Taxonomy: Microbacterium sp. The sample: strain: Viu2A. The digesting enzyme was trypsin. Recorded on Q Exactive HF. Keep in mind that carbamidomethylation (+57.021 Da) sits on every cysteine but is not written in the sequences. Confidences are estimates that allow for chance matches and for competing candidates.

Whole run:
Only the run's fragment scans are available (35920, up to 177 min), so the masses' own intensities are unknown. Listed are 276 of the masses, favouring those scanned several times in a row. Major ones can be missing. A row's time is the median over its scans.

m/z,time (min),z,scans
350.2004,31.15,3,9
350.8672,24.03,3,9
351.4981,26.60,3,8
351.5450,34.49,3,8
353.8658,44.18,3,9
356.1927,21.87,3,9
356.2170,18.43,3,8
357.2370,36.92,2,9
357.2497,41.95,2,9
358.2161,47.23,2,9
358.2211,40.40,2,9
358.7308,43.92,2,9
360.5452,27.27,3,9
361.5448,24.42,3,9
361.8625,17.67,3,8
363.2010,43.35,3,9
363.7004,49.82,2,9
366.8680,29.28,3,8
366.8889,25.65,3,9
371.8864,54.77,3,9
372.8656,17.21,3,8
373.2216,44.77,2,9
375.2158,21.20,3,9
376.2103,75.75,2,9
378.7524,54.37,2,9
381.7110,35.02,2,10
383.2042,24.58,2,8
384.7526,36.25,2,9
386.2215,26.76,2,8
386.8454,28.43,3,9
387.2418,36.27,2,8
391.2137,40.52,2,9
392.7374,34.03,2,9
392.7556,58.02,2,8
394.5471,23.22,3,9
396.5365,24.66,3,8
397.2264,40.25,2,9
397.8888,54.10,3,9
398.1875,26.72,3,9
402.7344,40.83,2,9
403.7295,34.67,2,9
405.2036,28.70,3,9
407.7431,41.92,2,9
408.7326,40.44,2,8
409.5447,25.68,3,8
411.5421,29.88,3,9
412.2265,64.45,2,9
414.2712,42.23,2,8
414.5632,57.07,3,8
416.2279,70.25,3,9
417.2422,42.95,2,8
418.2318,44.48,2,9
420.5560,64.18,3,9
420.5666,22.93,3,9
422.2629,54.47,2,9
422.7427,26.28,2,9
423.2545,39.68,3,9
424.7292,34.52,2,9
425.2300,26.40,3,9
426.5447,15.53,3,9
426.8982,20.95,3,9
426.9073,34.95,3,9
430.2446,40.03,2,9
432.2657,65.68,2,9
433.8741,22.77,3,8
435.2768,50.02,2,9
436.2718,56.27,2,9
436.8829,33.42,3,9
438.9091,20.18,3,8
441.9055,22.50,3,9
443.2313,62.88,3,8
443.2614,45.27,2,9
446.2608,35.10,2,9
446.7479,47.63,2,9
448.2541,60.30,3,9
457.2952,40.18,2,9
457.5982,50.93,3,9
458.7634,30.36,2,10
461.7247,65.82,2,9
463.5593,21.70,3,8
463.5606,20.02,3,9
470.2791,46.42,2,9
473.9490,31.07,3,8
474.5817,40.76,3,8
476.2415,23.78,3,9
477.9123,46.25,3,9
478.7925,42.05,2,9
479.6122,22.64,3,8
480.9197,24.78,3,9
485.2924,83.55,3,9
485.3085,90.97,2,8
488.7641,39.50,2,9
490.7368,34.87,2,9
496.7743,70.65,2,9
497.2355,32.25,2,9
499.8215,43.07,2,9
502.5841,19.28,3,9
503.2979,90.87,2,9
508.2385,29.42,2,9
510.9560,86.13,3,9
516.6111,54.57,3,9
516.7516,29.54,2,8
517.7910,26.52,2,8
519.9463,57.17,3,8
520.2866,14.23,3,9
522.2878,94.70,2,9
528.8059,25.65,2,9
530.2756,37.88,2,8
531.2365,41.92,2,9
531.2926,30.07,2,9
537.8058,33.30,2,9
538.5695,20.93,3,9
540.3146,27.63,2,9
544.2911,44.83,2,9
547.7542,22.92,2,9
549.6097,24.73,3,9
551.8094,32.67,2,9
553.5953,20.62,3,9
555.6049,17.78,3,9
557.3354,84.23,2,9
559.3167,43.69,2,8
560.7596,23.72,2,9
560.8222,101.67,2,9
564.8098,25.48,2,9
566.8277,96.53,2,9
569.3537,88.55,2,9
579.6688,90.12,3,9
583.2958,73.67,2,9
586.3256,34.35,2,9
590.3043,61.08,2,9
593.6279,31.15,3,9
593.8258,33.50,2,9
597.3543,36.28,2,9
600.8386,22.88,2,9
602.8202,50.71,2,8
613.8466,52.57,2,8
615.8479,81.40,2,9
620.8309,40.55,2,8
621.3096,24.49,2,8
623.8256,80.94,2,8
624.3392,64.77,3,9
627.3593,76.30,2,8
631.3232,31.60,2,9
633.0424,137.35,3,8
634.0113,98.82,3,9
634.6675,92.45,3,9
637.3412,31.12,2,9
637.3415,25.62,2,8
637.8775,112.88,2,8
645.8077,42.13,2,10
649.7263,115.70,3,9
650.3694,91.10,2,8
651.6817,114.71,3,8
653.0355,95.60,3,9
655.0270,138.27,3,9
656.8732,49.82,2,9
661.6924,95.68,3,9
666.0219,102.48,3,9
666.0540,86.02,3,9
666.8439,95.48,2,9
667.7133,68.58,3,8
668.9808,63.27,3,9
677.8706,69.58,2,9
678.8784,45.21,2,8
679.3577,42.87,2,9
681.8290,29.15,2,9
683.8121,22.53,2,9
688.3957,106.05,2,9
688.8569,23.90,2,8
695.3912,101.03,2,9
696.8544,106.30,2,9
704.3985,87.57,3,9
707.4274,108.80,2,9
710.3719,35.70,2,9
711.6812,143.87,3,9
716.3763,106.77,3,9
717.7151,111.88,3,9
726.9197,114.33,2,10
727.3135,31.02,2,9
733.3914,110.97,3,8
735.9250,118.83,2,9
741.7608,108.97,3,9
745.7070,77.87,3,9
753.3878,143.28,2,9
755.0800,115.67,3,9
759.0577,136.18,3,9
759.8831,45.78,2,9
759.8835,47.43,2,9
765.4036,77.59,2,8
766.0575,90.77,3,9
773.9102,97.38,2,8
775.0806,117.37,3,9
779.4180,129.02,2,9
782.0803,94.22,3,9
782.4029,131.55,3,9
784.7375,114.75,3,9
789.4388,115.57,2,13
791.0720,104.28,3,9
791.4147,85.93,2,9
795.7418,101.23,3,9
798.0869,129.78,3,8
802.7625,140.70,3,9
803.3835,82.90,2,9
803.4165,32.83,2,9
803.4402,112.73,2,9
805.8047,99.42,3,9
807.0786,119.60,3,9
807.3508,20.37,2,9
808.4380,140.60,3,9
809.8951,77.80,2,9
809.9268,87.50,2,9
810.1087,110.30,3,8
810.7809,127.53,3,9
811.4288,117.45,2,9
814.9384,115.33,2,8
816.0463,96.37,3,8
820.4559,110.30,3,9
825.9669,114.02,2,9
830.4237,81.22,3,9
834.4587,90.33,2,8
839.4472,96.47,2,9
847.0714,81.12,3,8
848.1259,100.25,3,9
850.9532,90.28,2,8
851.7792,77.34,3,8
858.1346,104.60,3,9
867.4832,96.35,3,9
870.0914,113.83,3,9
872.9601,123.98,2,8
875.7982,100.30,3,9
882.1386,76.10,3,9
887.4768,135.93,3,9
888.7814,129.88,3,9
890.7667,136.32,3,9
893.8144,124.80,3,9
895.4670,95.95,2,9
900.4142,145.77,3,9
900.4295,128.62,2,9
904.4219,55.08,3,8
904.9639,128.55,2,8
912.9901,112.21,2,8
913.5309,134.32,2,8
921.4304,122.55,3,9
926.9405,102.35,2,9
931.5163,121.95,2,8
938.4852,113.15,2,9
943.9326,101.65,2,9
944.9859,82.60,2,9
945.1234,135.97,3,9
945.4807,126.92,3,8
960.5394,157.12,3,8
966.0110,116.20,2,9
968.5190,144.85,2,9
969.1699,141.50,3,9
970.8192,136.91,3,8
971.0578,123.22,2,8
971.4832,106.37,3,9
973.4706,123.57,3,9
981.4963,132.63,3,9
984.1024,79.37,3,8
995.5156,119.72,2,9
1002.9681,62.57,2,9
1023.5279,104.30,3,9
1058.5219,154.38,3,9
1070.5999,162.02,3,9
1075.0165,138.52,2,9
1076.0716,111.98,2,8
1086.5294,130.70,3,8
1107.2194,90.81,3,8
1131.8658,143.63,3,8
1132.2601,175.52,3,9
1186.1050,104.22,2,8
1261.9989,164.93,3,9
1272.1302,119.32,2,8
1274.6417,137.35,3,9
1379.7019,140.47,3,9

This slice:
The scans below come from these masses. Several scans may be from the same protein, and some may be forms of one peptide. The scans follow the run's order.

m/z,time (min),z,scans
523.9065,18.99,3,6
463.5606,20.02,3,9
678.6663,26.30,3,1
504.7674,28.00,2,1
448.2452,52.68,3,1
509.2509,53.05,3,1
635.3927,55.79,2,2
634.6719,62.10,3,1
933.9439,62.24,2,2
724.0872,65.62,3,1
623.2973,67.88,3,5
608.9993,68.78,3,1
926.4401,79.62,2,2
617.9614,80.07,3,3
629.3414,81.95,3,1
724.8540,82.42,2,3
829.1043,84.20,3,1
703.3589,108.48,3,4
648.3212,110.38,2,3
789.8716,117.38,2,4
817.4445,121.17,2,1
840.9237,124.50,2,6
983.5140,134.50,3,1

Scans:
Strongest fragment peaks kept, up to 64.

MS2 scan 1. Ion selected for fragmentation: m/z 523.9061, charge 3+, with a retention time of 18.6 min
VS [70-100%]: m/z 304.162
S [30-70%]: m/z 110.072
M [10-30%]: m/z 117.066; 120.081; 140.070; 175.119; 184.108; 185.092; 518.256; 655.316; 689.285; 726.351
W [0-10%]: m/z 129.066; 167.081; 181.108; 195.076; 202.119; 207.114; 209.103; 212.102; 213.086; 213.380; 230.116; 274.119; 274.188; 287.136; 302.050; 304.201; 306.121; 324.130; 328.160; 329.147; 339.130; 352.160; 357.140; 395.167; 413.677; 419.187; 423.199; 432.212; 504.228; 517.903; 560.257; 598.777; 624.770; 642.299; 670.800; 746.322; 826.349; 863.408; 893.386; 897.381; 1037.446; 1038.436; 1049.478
Interpretation: QTGSFGEHAHVDER
Confidence: confident, 99%
Source protein: Translational GTPase TypA (typA, A0ACD4B2Q7, Microbacterium maritypicum)
Fragment matches:
y1	175.119
y2	304.162
y3	419.187
y4	518.256
y5	655.316
y5^2	328.160
y6	726.351
y7	863.408
y7^2	432.212
y9	1049.478
y10^2	598.777
y11^2	642.299
y12^2	670.800
b2	230.116
b3	287.136
y7-18^2	423.199
b2-18	212.102
b2-17	213.086
b4-17	357.140
b6-18	560.257
b7-18	689.285
b8-18	826.349
b8-18^2	413.677
b9-18	897.381
b12-18^2	624.770
a2	202.119
prec-18^3	517.903
int. HA-28	181.108
int. HA	209.103
int. GEH-18	306.121
int. GEH	324.130
int. HVD	352.160
int. GEHA	395.167
Imm-H	110.072
Imm-F	120.081

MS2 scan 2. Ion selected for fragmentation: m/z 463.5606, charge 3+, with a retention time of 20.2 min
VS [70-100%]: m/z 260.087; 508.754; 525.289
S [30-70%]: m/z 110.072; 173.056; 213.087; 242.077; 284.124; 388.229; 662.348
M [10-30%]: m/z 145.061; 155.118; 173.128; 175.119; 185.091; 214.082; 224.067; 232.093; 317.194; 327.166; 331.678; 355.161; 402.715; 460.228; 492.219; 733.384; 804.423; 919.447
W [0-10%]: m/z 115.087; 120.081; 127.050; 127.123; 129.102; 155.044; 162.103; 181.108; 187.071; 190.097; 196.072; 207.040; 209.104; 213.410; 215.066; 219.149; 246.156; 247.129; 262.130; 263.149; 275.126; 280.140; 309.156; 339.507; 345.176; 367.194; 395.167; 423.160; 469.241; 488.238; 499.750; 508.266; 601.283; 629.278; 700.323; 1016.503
Interpretation: DGSIPDAAHHAAAR
Confidence: confident, 99%
Source protein: Uncharacterized protein (MLI01_26230, A0A4Y4B7H5, Microbacterium maritypicum)
Fragment matches:
y1	175.119
y2	246.156
y3	317.194
y4	388.229
y5	525.289
y5^2	263.149
y6	662.348
y6^2	331.678
y7	733.384
y7^2	367.194
y8	804.423
y8^2	402.715
y9	919.447
y9^2	460.228
y10	1016.503
y10^2	508.754
b2	173.056
b3	260.087
y5-17	508.266
y10-18^2	499.750
b2-18	155.044
b3-18	242.077
b4-18	355.161
b10-18^2	492.219
a2	145.061
a3	232.093
int. AH-28	181.108
int. PD-28	185.091
int. DA	187.071
int. AH	209.104
int. PD	213.087
int. HH-28	247.129
int. HH	275.126
int. AAH	280.140
int. PDA	284.124
int. DAAH	395.167
int. PDAAHH	629.278
Imm-H	110.072

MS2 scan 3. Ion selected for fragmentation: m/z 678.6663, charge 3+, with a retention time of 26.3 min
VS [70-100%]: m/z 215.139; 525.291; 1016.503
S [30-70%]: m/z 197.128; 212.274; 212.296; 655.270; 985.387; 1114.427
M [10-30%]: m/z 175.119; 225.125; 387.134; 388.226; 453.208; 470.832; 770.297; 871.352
Compared with scan 2, this peptide measures about 645.32 Da heavier. Recurring here: that scan's y1, y4, y5 and y10.
Interpretation: EM[+15.9949]QIKDGSIPDAAHHAAAR
Confidence: fairly confident, 90%
Source protein: Uncharacterized protein (MLI01_26230, A0A4Y4B7H5, Microbacterium maritypicum)
Fragment matches:
y1	175.119
y4	388.226
y5	525.291
y10	1016.503
b8^2	453.208
b3-18	387.134
Probably co-isolated: EIENTDSDYDR/2 at m/z 678.78, with y5 655.270, y6 770.297, y8 985.387, y9 1114.427

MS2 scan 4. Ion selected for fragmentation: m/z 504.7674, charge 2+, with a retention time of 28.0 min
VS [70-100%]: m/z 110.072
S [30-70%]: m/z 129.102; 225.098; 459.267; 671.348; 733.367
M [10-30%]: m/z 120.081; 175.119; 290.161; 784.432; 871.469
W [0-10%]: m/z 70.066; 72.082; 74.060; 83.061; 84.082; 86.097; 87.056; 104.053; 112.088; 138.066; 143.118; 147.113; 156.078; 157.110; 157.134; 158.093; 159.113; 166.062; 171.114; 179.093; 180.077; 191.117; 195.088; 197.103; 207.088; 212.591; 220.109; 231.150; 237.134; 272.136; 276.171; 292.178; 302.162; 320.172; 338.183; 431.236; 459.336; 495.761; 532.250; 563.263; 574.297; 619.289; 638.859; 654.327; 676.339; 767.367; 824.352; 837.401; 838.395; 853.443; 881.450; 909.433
Interpretation: HSLPDGLNR
Confidence: confident, 99%
Source protein: Adenosylhomocysteinase (ahcY, A0AAD3ZZN5, Microbacterium maritypicum)
Fragment matches:
y1	175.119
y4	459.267
y5	574.297
y6	671.348
y7	784.432
y8	871.469
b2	225.098
b3	338.183
y1-18	157.110
y1-17	158.093
y2-17	272.136
y6-17	654.327
b2-18	207.088
b3-18	320.172
b5-18	532.250
a2	197.103
prec-18^2	495.761
int. GL-28	143.118
int. GL	171.114
Imm-P	70.066
Imm-L/I	86.097
Imm-N	87.056
Imm-H	110.072
Imm-R-17	112.088

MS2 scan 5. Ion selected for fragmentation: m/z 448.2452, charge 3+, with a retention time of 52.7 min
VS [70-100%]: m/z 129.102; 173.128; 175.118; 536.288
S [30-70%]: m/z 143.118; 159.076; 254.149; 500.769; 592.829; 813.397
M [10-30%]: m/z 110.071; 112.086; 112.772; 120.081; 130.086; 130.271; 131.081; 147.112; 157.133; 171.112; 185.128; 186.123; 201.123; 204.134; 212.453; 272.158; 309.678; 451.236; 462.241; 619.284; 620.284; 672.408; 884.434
Interpretation: ASLAVAPDRWTR
Confidence: confident, 99%
Source protein: Adenosylhomocysteinase (ahcY, A0AAD3ZZN5, Microbacterium maritypicum)
Fragment matches:
y1	175.118
y3	462.241
y4^2	309.678
y7^2	451.236
y8^2	500.769
y9^2	536.288
y10^2	592.829
b2	159.076
b3	272.158
y6-17	813.397
y7-17	884.434
b3-18	254.149
a2	131.081
int. AV-28	143.118
int. LA-28	157.133
int. AV	171.112
int. SL-28	173.128
int. LA	185.128
int. SL	201.123
Imm-R-17	112.086

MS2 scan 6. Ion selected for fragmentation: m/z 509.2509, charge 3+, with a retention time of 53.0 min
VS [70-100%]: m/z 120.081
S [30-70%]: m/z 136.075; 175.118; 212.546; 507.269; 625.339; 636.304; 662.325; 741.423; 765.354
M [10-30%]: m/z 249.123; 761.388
Interpretation: LGGRYDVEENFAR
Confidence: fairly confident, 90%
Source protein: 3',5'-cyclic adenosine monophosphate phosphodiesterase CpdA (cpdA_1, A0A4Y4B3R3, Microbacterium maritypicum)
Fragment matches:
y1	175.118
y4	507.269
y5	636.304
y6	765.354
b6	662.325
b7	761.388
Imm-F	120.081
Imm-Y	136.075

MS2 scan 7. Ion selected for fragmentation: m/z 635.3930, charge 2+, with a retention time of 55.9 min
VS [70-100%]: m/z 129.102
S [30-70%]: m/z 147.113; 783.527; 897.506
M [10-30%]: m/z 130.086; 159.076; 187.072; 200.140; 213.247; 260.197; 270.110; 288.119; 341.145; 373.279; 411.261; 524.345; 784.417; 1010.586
Interpretation: GETAKPSLIILK
Confidence: confident, 99%
Source protein: Transketolase (F6W70_09390, A0AAD4A0F8, Microbacterium maritypicum)
Fragment matches:
y1	147.113
y2	260.197
y3	373.279
y7	783.527
b2	187.072
b3	288.119
b8	784.417
b9	897.506
b10	1010.586
y1-18	129.102
y1-17	130.086
b3-18	270.110
b4-18	341.145
a2	159.076
int. AK	200.140
int. PSLI	411.261
int. PSLII	524.345

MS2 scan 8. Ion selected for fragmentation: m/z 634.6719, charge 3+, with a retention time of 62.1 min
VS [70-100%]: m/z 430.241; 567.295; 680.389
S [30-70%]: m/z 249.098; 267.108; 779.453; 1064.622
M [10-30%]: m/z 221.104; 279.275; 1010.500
Interpretation: EHAM[+15.9949]GAIINGIVLHGPTR
Confidence: leaning, 65%
Alternatives: EHAM[+15.9949]GAILNGIVLHGPTR - doubtful, 20%
Source protein: Transketolase (F6W70_09390, A0AAD4A0F8, Microbacterium maritypicum)
Fragment matches for the first candidate:
y4	430.241
y5	567.295
y6	680.389
y7	779.453
b2	267.108
b2-18	249.098

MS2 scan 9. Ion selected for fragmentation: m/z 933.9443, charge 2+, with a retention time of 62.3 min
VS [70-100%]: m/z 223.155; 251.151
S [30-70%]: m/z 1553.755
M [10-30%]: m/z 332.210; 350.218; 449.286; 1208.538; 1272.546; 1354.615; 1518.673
Interpretation: HLVVFPM[+15.9949]YTQNGSSDR
Confidence: tentative, 60%
Alternatives: none of these - tentative, 40%
Source protein: Uncharacterized protein (MLI01_26230, A0A4Y4B7H5, Microbacterium maritypicum), if the peptide is right
Fragment matches:
b2	251.151
b3	350.218
b4	449.286
b3-18	332.210
a2	223.155

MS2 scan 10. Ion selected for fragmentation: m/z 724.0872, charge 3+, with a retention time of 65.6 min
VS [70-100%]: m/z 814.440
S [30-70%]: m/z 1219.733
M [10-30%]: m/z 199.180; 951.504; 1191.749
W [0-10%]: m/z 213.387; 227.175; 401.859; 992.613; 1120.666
Interpretation: LLAAGRPLSIQVHPTIEQAR
Confidence: fairly confident, 90%
Source protein: mannose-6-phosphate isomerase (manA, A0AAD3X4H6, Microbacterium maritypicum)
Fragment matches:
y7	814.440
y8	951.504
b2	227.175
b10	992.613
b11	1120.666
b12	1219.733
a2	199.180
a12	1191.749

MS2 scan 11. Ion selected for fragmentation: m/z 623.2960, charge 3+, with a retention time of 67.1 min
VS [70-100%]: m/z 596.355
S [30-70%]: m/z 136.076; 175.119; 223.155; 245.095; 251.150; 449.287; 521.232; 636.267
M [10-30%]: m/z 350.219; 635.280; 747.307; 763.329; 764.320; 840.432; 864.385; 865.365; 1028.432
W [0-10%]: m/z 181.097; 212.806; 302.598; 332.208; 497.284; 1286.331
Interpretation: HLVVFPM[+15.9949]YTQN[+0.9840]GSSDR
Confidence: fairly confident, 95%
Source protein: Uncharacterized protein (MLI01_26230, A0A4Y4B7H5, Microbacterium maritypicum)
Fragment matches:
y1	175.119
y5	521.232
y7	764.320
y8	865.365
y9	1028.432
b2	251.150
b3	350.219
b4	449.287
b5	596.355
b3-18	332.208
a2	223.155
int. PM[+15.9949]	245.095
Imm-Y	136.076

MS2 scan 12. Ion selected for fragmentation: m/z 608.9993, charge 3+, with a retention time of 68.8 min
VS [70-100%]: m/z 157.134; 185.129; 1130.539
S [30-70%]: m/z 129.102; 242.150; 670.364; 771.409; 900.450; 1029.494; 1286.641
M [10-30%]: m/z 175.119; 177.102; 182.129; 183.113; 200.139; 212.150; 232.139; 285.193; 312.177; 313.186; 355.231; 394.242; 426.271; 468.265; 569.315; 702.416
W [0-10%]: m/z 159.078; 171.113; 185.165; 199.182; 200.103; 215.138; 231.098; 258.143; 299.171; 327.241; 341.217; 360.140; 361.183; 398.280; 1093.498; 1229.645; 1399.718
Interpretation: LAAGLIGVTEETTTGVHR
Confidence: confident, 99%
Source protein: Adenosylhomocysteinase (ahcY, A0AAD3ZZN5, Microbacterium maritypicum)
Fragment matches:
y1	175.119
y2	312.177
y4	468.265
y5	569.315
y6	670.364
y7	771.409
y8	900.450
y9	1029.494
y10	1130.539
y12	1286.641
y13	1399.718
b2	185.129
b4	313.186
b5	426.271
a2	157.134
a4	285.193
int. TG	159.078
int. GL	171.113
int. AAG	200.103
int. TE	231.098
int. AGL	242.150
int. GVT	258.143
int. GLIG	341.217
int. AGLI	355.231
int. TEE	360.140

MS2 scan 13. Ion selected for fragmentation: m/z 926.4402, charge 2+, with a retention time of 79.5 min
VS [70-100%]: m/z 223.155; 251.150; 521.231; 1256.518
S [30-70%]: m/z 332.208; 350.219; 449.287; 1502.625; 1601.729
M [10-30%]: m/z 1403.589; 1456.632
Compared with scan 11, this peptide measures about 16.00 Da lighter. Shared peaks include scan 11's b2, b3, b4 and y5.
Interpretation: HLVVFPMYTQN[+0.9840]GSSDR
Confidence: fairly confident, 90%
Source protein: Uncharacterized protein (MLI01_26230, A0A4Y4B7H5, Microbacterium maritypicum)
Fragment matches:
y5	521.231
y11	1256.518
y12	1403.589
y14	1601.729
b2	251.150
b3	350.219
b4	449.287
b3-18	332.208
a2	223.155

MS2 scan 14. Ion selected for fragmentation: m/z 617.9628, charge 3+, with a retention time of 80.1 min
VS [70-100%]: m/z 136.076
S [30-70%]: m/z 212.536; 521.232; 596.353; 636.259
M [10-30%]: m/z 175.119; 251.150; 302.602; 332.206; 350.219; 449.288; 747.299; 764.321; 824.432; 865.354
Same neutral mass as scan 13, at another charge. The peaks in common include scan 13's b2, b3, b4 and y5.
Interpretation: HLVVFPMYTQN[+0.9840]GSSDR
Confidence: confident, 99%
Source protein: Uncharacterized protein (MLI01_26230, A0A4Y4B7H5, Microbacterium maritypicum)
Fragment matches:
y1	175.119
y5	521.232
y6	636.259
y7	764.321
y8	865.354
b2	251.150
b3	350.219
b4	449.288
b5	596.353
y7-17	747.299
b3-18	332.206
Imm-Y	136.076

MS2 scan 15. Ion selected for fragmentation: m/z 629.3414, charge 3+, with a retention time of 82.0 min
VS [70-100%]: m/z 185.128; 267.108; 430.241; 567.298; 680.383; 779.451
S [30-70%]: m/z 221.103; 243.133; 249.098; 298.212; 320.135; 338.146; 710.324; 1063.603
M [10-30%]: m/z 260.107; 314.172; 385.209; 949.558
Interpretation: EHAMGAIINGIVLHGPTR
Confidence: leaning, 75%
Alternatives: EHAMGAILNGIVLHGPTR - doubtful, 25%
Source protein: Transketolase (F6W70_09390, A0AAD4A0F8, Microbacterium maritypicum)
Fragment matches for the first candidate:
y4	430.241
y5	567.298
y6	680.383
y7	779.451
y9	949.558
y10	1063.603
b2	267.108
b3	338.146
b7	710.324
b2-18	249.098
b3-18	320.135
int. AI	185.128
int. AMG	260.107
int. AII	298.212

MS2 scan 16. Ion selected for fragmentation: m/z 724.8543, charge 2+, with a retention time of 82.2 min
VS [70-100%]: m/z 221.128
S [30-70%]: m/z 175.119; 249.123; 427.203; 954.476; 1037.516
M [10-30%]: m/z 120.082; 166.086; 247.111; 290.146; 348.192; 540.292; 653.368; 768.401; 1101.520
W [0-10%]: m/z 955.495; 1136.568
Interpretation: TFVM[+15.9949]WDIIHDR
Confidence: leaning, 75%
Alternatives: TFVM[+15.9949]WDLIHDR - doubtful, 25%
Source protein: Uncharacterized protein (MLI01_26230, A0A4Y4B7H5, Microbacterium maritypicum)
Fragment matches for the first candidate:
y1	175.119
y2	290.146
y3	427.203
y4	540.292
y5	653.368
y6	768.401
y7	954.476
y8	1101.520
b2	249.123
b3	348.192
y8-64	1037.516
a2	221.128
int. VM[+15.9949]	247.111
Imm-F	120.082

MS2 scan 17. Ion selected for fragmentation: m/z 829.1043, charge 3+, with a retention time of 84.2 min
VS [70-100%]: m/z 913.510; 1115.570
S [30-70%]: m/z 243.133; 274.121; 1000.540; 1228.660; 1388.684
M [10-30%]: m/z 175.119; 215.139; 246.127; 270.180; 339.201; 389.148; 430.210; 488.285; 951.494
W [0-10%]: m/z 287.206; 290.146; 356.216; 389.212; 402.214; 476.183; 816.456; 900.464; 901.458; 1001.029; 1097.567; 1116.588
Interpretation: LEIEVTGSGASEIPRDESNLIVR as its M+1 isotope
Confidence: tentative, 55%
Alternatives: none of these - tentative, 45%
Source protein: Homoserine kinase (thrB, A0AAJ5V917, Microbacterium maritypicum), if the peptide is right
Fragment matches:
y1	175.119
y17^2	900.464
b2	243.133
b3	356.216
a2	215.139

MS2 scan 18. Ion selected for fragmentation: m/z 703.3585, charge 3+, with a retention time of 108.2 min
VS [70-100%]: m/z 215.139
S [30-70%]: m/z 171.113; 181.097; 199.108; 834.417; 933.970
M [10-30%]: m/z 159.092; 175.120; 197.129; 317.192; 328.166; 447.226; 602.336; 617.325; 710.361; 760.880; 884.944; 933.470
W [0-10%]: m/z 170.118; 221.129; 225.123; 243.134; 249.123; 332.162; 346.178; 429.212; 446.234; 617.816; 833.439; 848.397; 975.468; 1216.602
Interpretation: EIPTFTWGAIFQDREAAR
Confidence: confident, 99%
Source protein: Uncharacterized protein (MLI01_26230, A0A4Y4B7H5, Microbacterium maritypicum)
Fragment matches:
y1	175.120
y3	317.192
y4	446.234
y5	602.336
y11^2	617.325
y12^2	710.361
y13^2	760.880
y14^2	834.417
y15^2	884.944
y16^2	933.470
b2	243.134
y4-17	429.212
y8-17	975.468
y11-17	1216.602
b2-18	225.123
a2	215.139
int. PT-28	171.113
int. PT-18	181.097
int. PT	199.108
int. TF-28	221.129
int. TF	249.123
int. PTF-18	328.166
int. PTF	346.178
int. PTFT	447.226
Imm-W	159.092
y16^2+i	933.970

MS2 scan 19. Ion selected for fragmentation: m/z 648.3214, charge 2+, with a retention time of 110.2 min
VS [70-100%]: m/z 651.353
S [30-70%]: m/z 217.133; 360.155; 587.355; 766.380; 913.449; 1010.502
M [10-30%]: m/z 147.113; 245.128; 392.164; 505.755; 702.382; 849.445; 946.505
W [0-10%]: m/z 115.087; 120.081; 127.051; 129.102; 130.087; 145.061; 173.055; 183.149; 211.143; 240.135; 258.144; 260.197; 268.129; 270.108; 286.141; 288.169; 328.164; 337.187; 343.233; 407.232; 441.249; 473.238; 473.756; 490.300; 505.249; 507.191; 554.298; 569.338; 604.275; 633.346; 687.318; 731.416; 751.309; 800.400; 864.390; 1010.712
Interpretation: GDLPFDPFM[+15.9949]IK
Confidence: confident, 99%
Source protein: Uncharacterized protein (MLI01_26230, A0A4Y4B7H5, Microbacterium maritypicum)
Fragment matches:
y1	147.113
y2	260.197
y3	407.232
y4	554.298
y5	651.353
y6	766.380
y7	913.449
y8	1010.502
y8^2	505.755
b2	173.055
b3	286.141
y1-18	129.102
y1-17	130.087
y3-64	343.233
y4-64	490.300
y5-64	587.355
y6-64	702.382
y7-64	849.445
y8-64	946.505
y8-64^2	473.756
b3-18	268.129
a2	145.061
a3	258.144
int. LP-28	183.149
int. LP	211.143
int. PF-28	217.133
int. PF	245.128
int. PFD	360.155
int. PFM[+15.9949]	392.164
int. DLPF	473.238
int. PFM[+15.9949]I	505.249
int. DPFM[+15.9949]	507.191
int. PFDPF	604.275
int. PFDPFM[+15.9949]	751.309
Imm-F	120.081

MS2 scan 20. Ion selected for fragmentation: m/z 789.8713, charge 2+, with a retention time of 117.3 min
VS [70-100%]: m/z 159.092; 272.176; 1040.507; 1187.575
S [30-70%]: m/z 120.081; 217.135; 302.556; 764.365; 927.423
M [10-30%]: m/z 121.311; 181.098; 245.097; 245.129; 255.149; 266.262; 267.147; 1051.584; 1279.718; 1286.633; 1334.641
Interpretation: M[+15.9949]PFFLYSLEEMR
Confidence: fairly confident, 90%
Source protein: Uncharacterized protein (MLI01_26230, A0A4Y4B7H5, Microbacterium maritypicum)
Fragment matches:
y6	764.365
y7	927.423
y8	1040.507
y9	1187.575
y10	1334.641
b2	245.097
b2-64	181.098
int. PF-28	217.135
int. PF	245.129
Imm-F	120.081

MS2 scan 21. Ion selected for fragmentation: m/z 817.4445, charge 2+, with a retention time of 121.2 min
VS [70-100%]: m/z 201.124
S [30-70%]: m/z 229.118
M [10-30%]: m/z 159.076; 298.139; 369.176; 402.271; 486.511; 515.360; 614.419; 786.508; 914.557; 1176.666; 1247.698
Interpretation: DISAADFQTAVIALAK
Confidence: confident, 99%
Source protein: Acyl-CoA synthetase (F6W70_10425, A0A4Y4B3M0, Microbacterium maritypicum)
Fragment matches:
y4	402.271
y5	515.360
y6	614.419
y8	786.508
y9	914.557
y11	1176.666
y12	1247.698
b2	229.118
b3-18	298.139
b4-18	369.176
a2	201.124
int. SA	159.076

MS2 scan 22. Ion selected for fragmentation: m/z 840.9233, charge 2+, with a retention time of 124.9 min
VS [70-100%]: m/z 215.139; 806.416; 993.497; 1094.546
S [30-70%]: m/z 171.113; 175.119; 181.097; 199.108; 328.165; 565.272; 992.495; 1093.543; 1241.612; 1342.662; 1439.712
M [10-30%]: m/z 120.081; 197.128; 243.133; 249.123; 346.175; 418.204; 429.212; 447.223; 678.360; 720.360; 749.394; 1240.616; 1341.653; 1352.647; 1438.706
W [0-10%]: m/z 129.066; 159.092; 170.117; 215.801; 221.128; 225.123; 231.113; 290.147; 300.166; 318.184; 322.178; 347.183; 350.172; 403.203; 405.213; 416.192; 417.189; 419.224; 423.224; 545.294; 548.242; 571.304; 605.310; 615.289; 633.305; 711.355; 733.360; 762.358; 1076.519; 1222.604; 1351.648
Interpretation: EIPTFTWGAIFQDR
Confidence: confident, 99%
Source protein: Uncharacterized protein (MLI01_26230, A0A4Y4B7H5, Microbacterium maritypicum)
Fragment matches:
y1	175.119
y2	290.147
y3	418.204
y4	565.272
y5	678.360
y6	749.394
y7	806.416
y8	992.495
y9	1093.543
y10	1240.616
y11	1341.653
y12	1438.706
b2	243.133
y4-17	548.242
y9-17	1076.519
y10-18	1222.604
y12-17^2	711.355
b2-18	225.123
b3-18	322.178
b4-18	423.224
a2	215.139
int. GA	129.066
int. PT-28	171.113
int. PT-18	181.097
int. PT	199.108
int. TF-28	221.128
int. TF-18	231.113
int. TF	249.123
int. PTF-18	328.165
int. PTF	346.175
int. TFT	350.172
int. TWGA	416.192
int. PTFT	447.223
int. PTFTW	633.305
Imm-F	120.081
Imm-W	159.092

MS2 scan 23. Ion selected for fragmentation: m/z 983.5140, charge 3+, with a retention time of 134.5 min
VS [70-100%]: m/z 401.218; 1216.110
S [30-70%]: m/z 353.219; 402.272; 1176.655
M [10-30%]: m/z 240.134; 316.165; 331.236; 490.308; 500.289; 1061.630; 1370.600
Interpretation: ALFSVPEGDGWRDISAADFQTAVIALAK
Confidence: tentative, 60%
Alternatives: none of these - tentative, 40%
Source protein: Acyl-CoA synthetase (F6W70_10425, A0A4Y4B3M0, Microbacterium maritypicum), if the peptide is right
Fragment matches:
y3	331.236
y4	402.272
y10	1061.630
y11	1176.655
y23^2	1216.110
b4-18	401.218
b5-18	500.289

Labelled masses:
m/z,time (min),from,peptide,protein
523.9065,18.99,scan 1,QTGSFGEHAHVDER,typA
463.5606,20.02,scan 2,DGSIPDAAHHAAAR,Uncharacterized protein (A0A4Y4B7H5)
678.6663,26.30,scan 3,EM[+15.9949]QIKDGSIPDAAHHAAAR,Uncharacterized protein (A0A4Y4B7H5)
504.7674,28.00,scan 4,HSLPDGLNR,ahcY
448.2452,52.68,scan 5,ASLAVAPDRWTR,ahcY
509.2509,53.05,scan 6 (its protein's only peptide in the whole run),LGGRYDVEENFAR,"3',5'-cyclic adenosine monophosphate phosphodiesterase CpdA (A0A4Y4B3R3) (rests on one peptide)"
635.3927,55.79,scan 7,GETAKPSLIILK,Transketolase (A0AAD4A0F8)
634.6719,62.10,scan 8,EHAM[+15.9949]GAIINGIVLHGPTR (I or L uncertain),Transketolase (A0AAD4A0F8)
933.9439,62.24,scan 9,HLVVFPM[+15.9949]YTQNGSSDR (uncertain),"Uncharacterized protein (A0A4Y4B7H5), if the peptide is right"
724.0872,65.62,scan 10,LLAAGRPLSIQVHPTIEQAR,manA
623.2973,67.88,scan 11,HLVVFPM[+15.9949]YTQN[+0.9840]GSSDR,Uncharacterized protein (A0A4Y4B7H5)
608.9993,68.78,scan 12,LAAGLIGVTEETTTGVHR,ahcY
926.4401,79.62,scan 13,HLVVFPMYTQN[+0.9840]GSSDR,Uncharacterized protein (A0A4Y4B7H5)
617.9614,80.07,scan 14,HLVVFPMYTQN[+0.9840]GSSDR,Uncharacterized protein (A0A4Y4B7H5)
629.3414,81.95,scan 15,EHAMGAIINGIVLHGPTR (I or L uncertain),Transketolase (A0AAD4A0F8)
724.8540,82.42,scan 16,TFVM[+15.9949]WDIIHDR (I or L uncertain),Uncharacterized protein (A0A4Y4B7H5)
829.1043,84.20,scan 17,LEIEVTGSGASEIPRDESNLIVR as its M+1 isotope (uncertain),"thrB, if the peptide is right"
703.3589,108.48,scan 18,EIPTFTWGAIFQDREAAR,Uncharacterized protein (A0A4Y4B7H5)
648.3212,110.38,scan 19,GDLPFDPFM[+15.9949]IK,Uncharacterized protein (A0A4Y4B7H5)
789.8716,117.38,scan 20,M[+15.9949]PFFLYSLEEMR,Uncharacterized protein (A0A4Y4B7H5)
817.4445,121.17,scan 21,DISAADFQTAVIALAK,Acyl-CoA synthetase (A0A4Y4B3M0)
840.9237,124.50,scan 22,EIPTFTWGAIFQDR,Uncharacterized protein (A0A4Y4B7H5)
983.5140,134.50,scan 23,ALFSVPEGDGWRDISAADFQTAVIALAK (uncertain),"Acyl-CoA synthetase (A0A4Y4B3M0), if the peptide is right"

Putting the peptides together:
- Scans 2, 3, 11, 13, 14, 16, 18, 19, 20 and 22: 8 peptides of Uncharacterized protein (MLI01_26230, A0A4Y4B7H5, Microbacterium maritypicum). These scans cover residues 45-63, 126-141, 197-214, 247-257, 262-272 and 275-286 of its 479 residues. Scan 9 may belong here too.
- Scans 4, 5 and 12: 3 peptides of Adenosylhomocysteinase (ahcY, A0AAD3ZZN5, Microbacterium maritypicum). These scans cover residues 182-211 and 245-253 of its 481 residues.
- Scans 7, 8 and 15: 2 peptides of Transketolase (F6W70_09390, A0AAD4A0F8, Microbacterium maritypicum). These scans cover residues 248-259 and 433-450 of its 703 residues.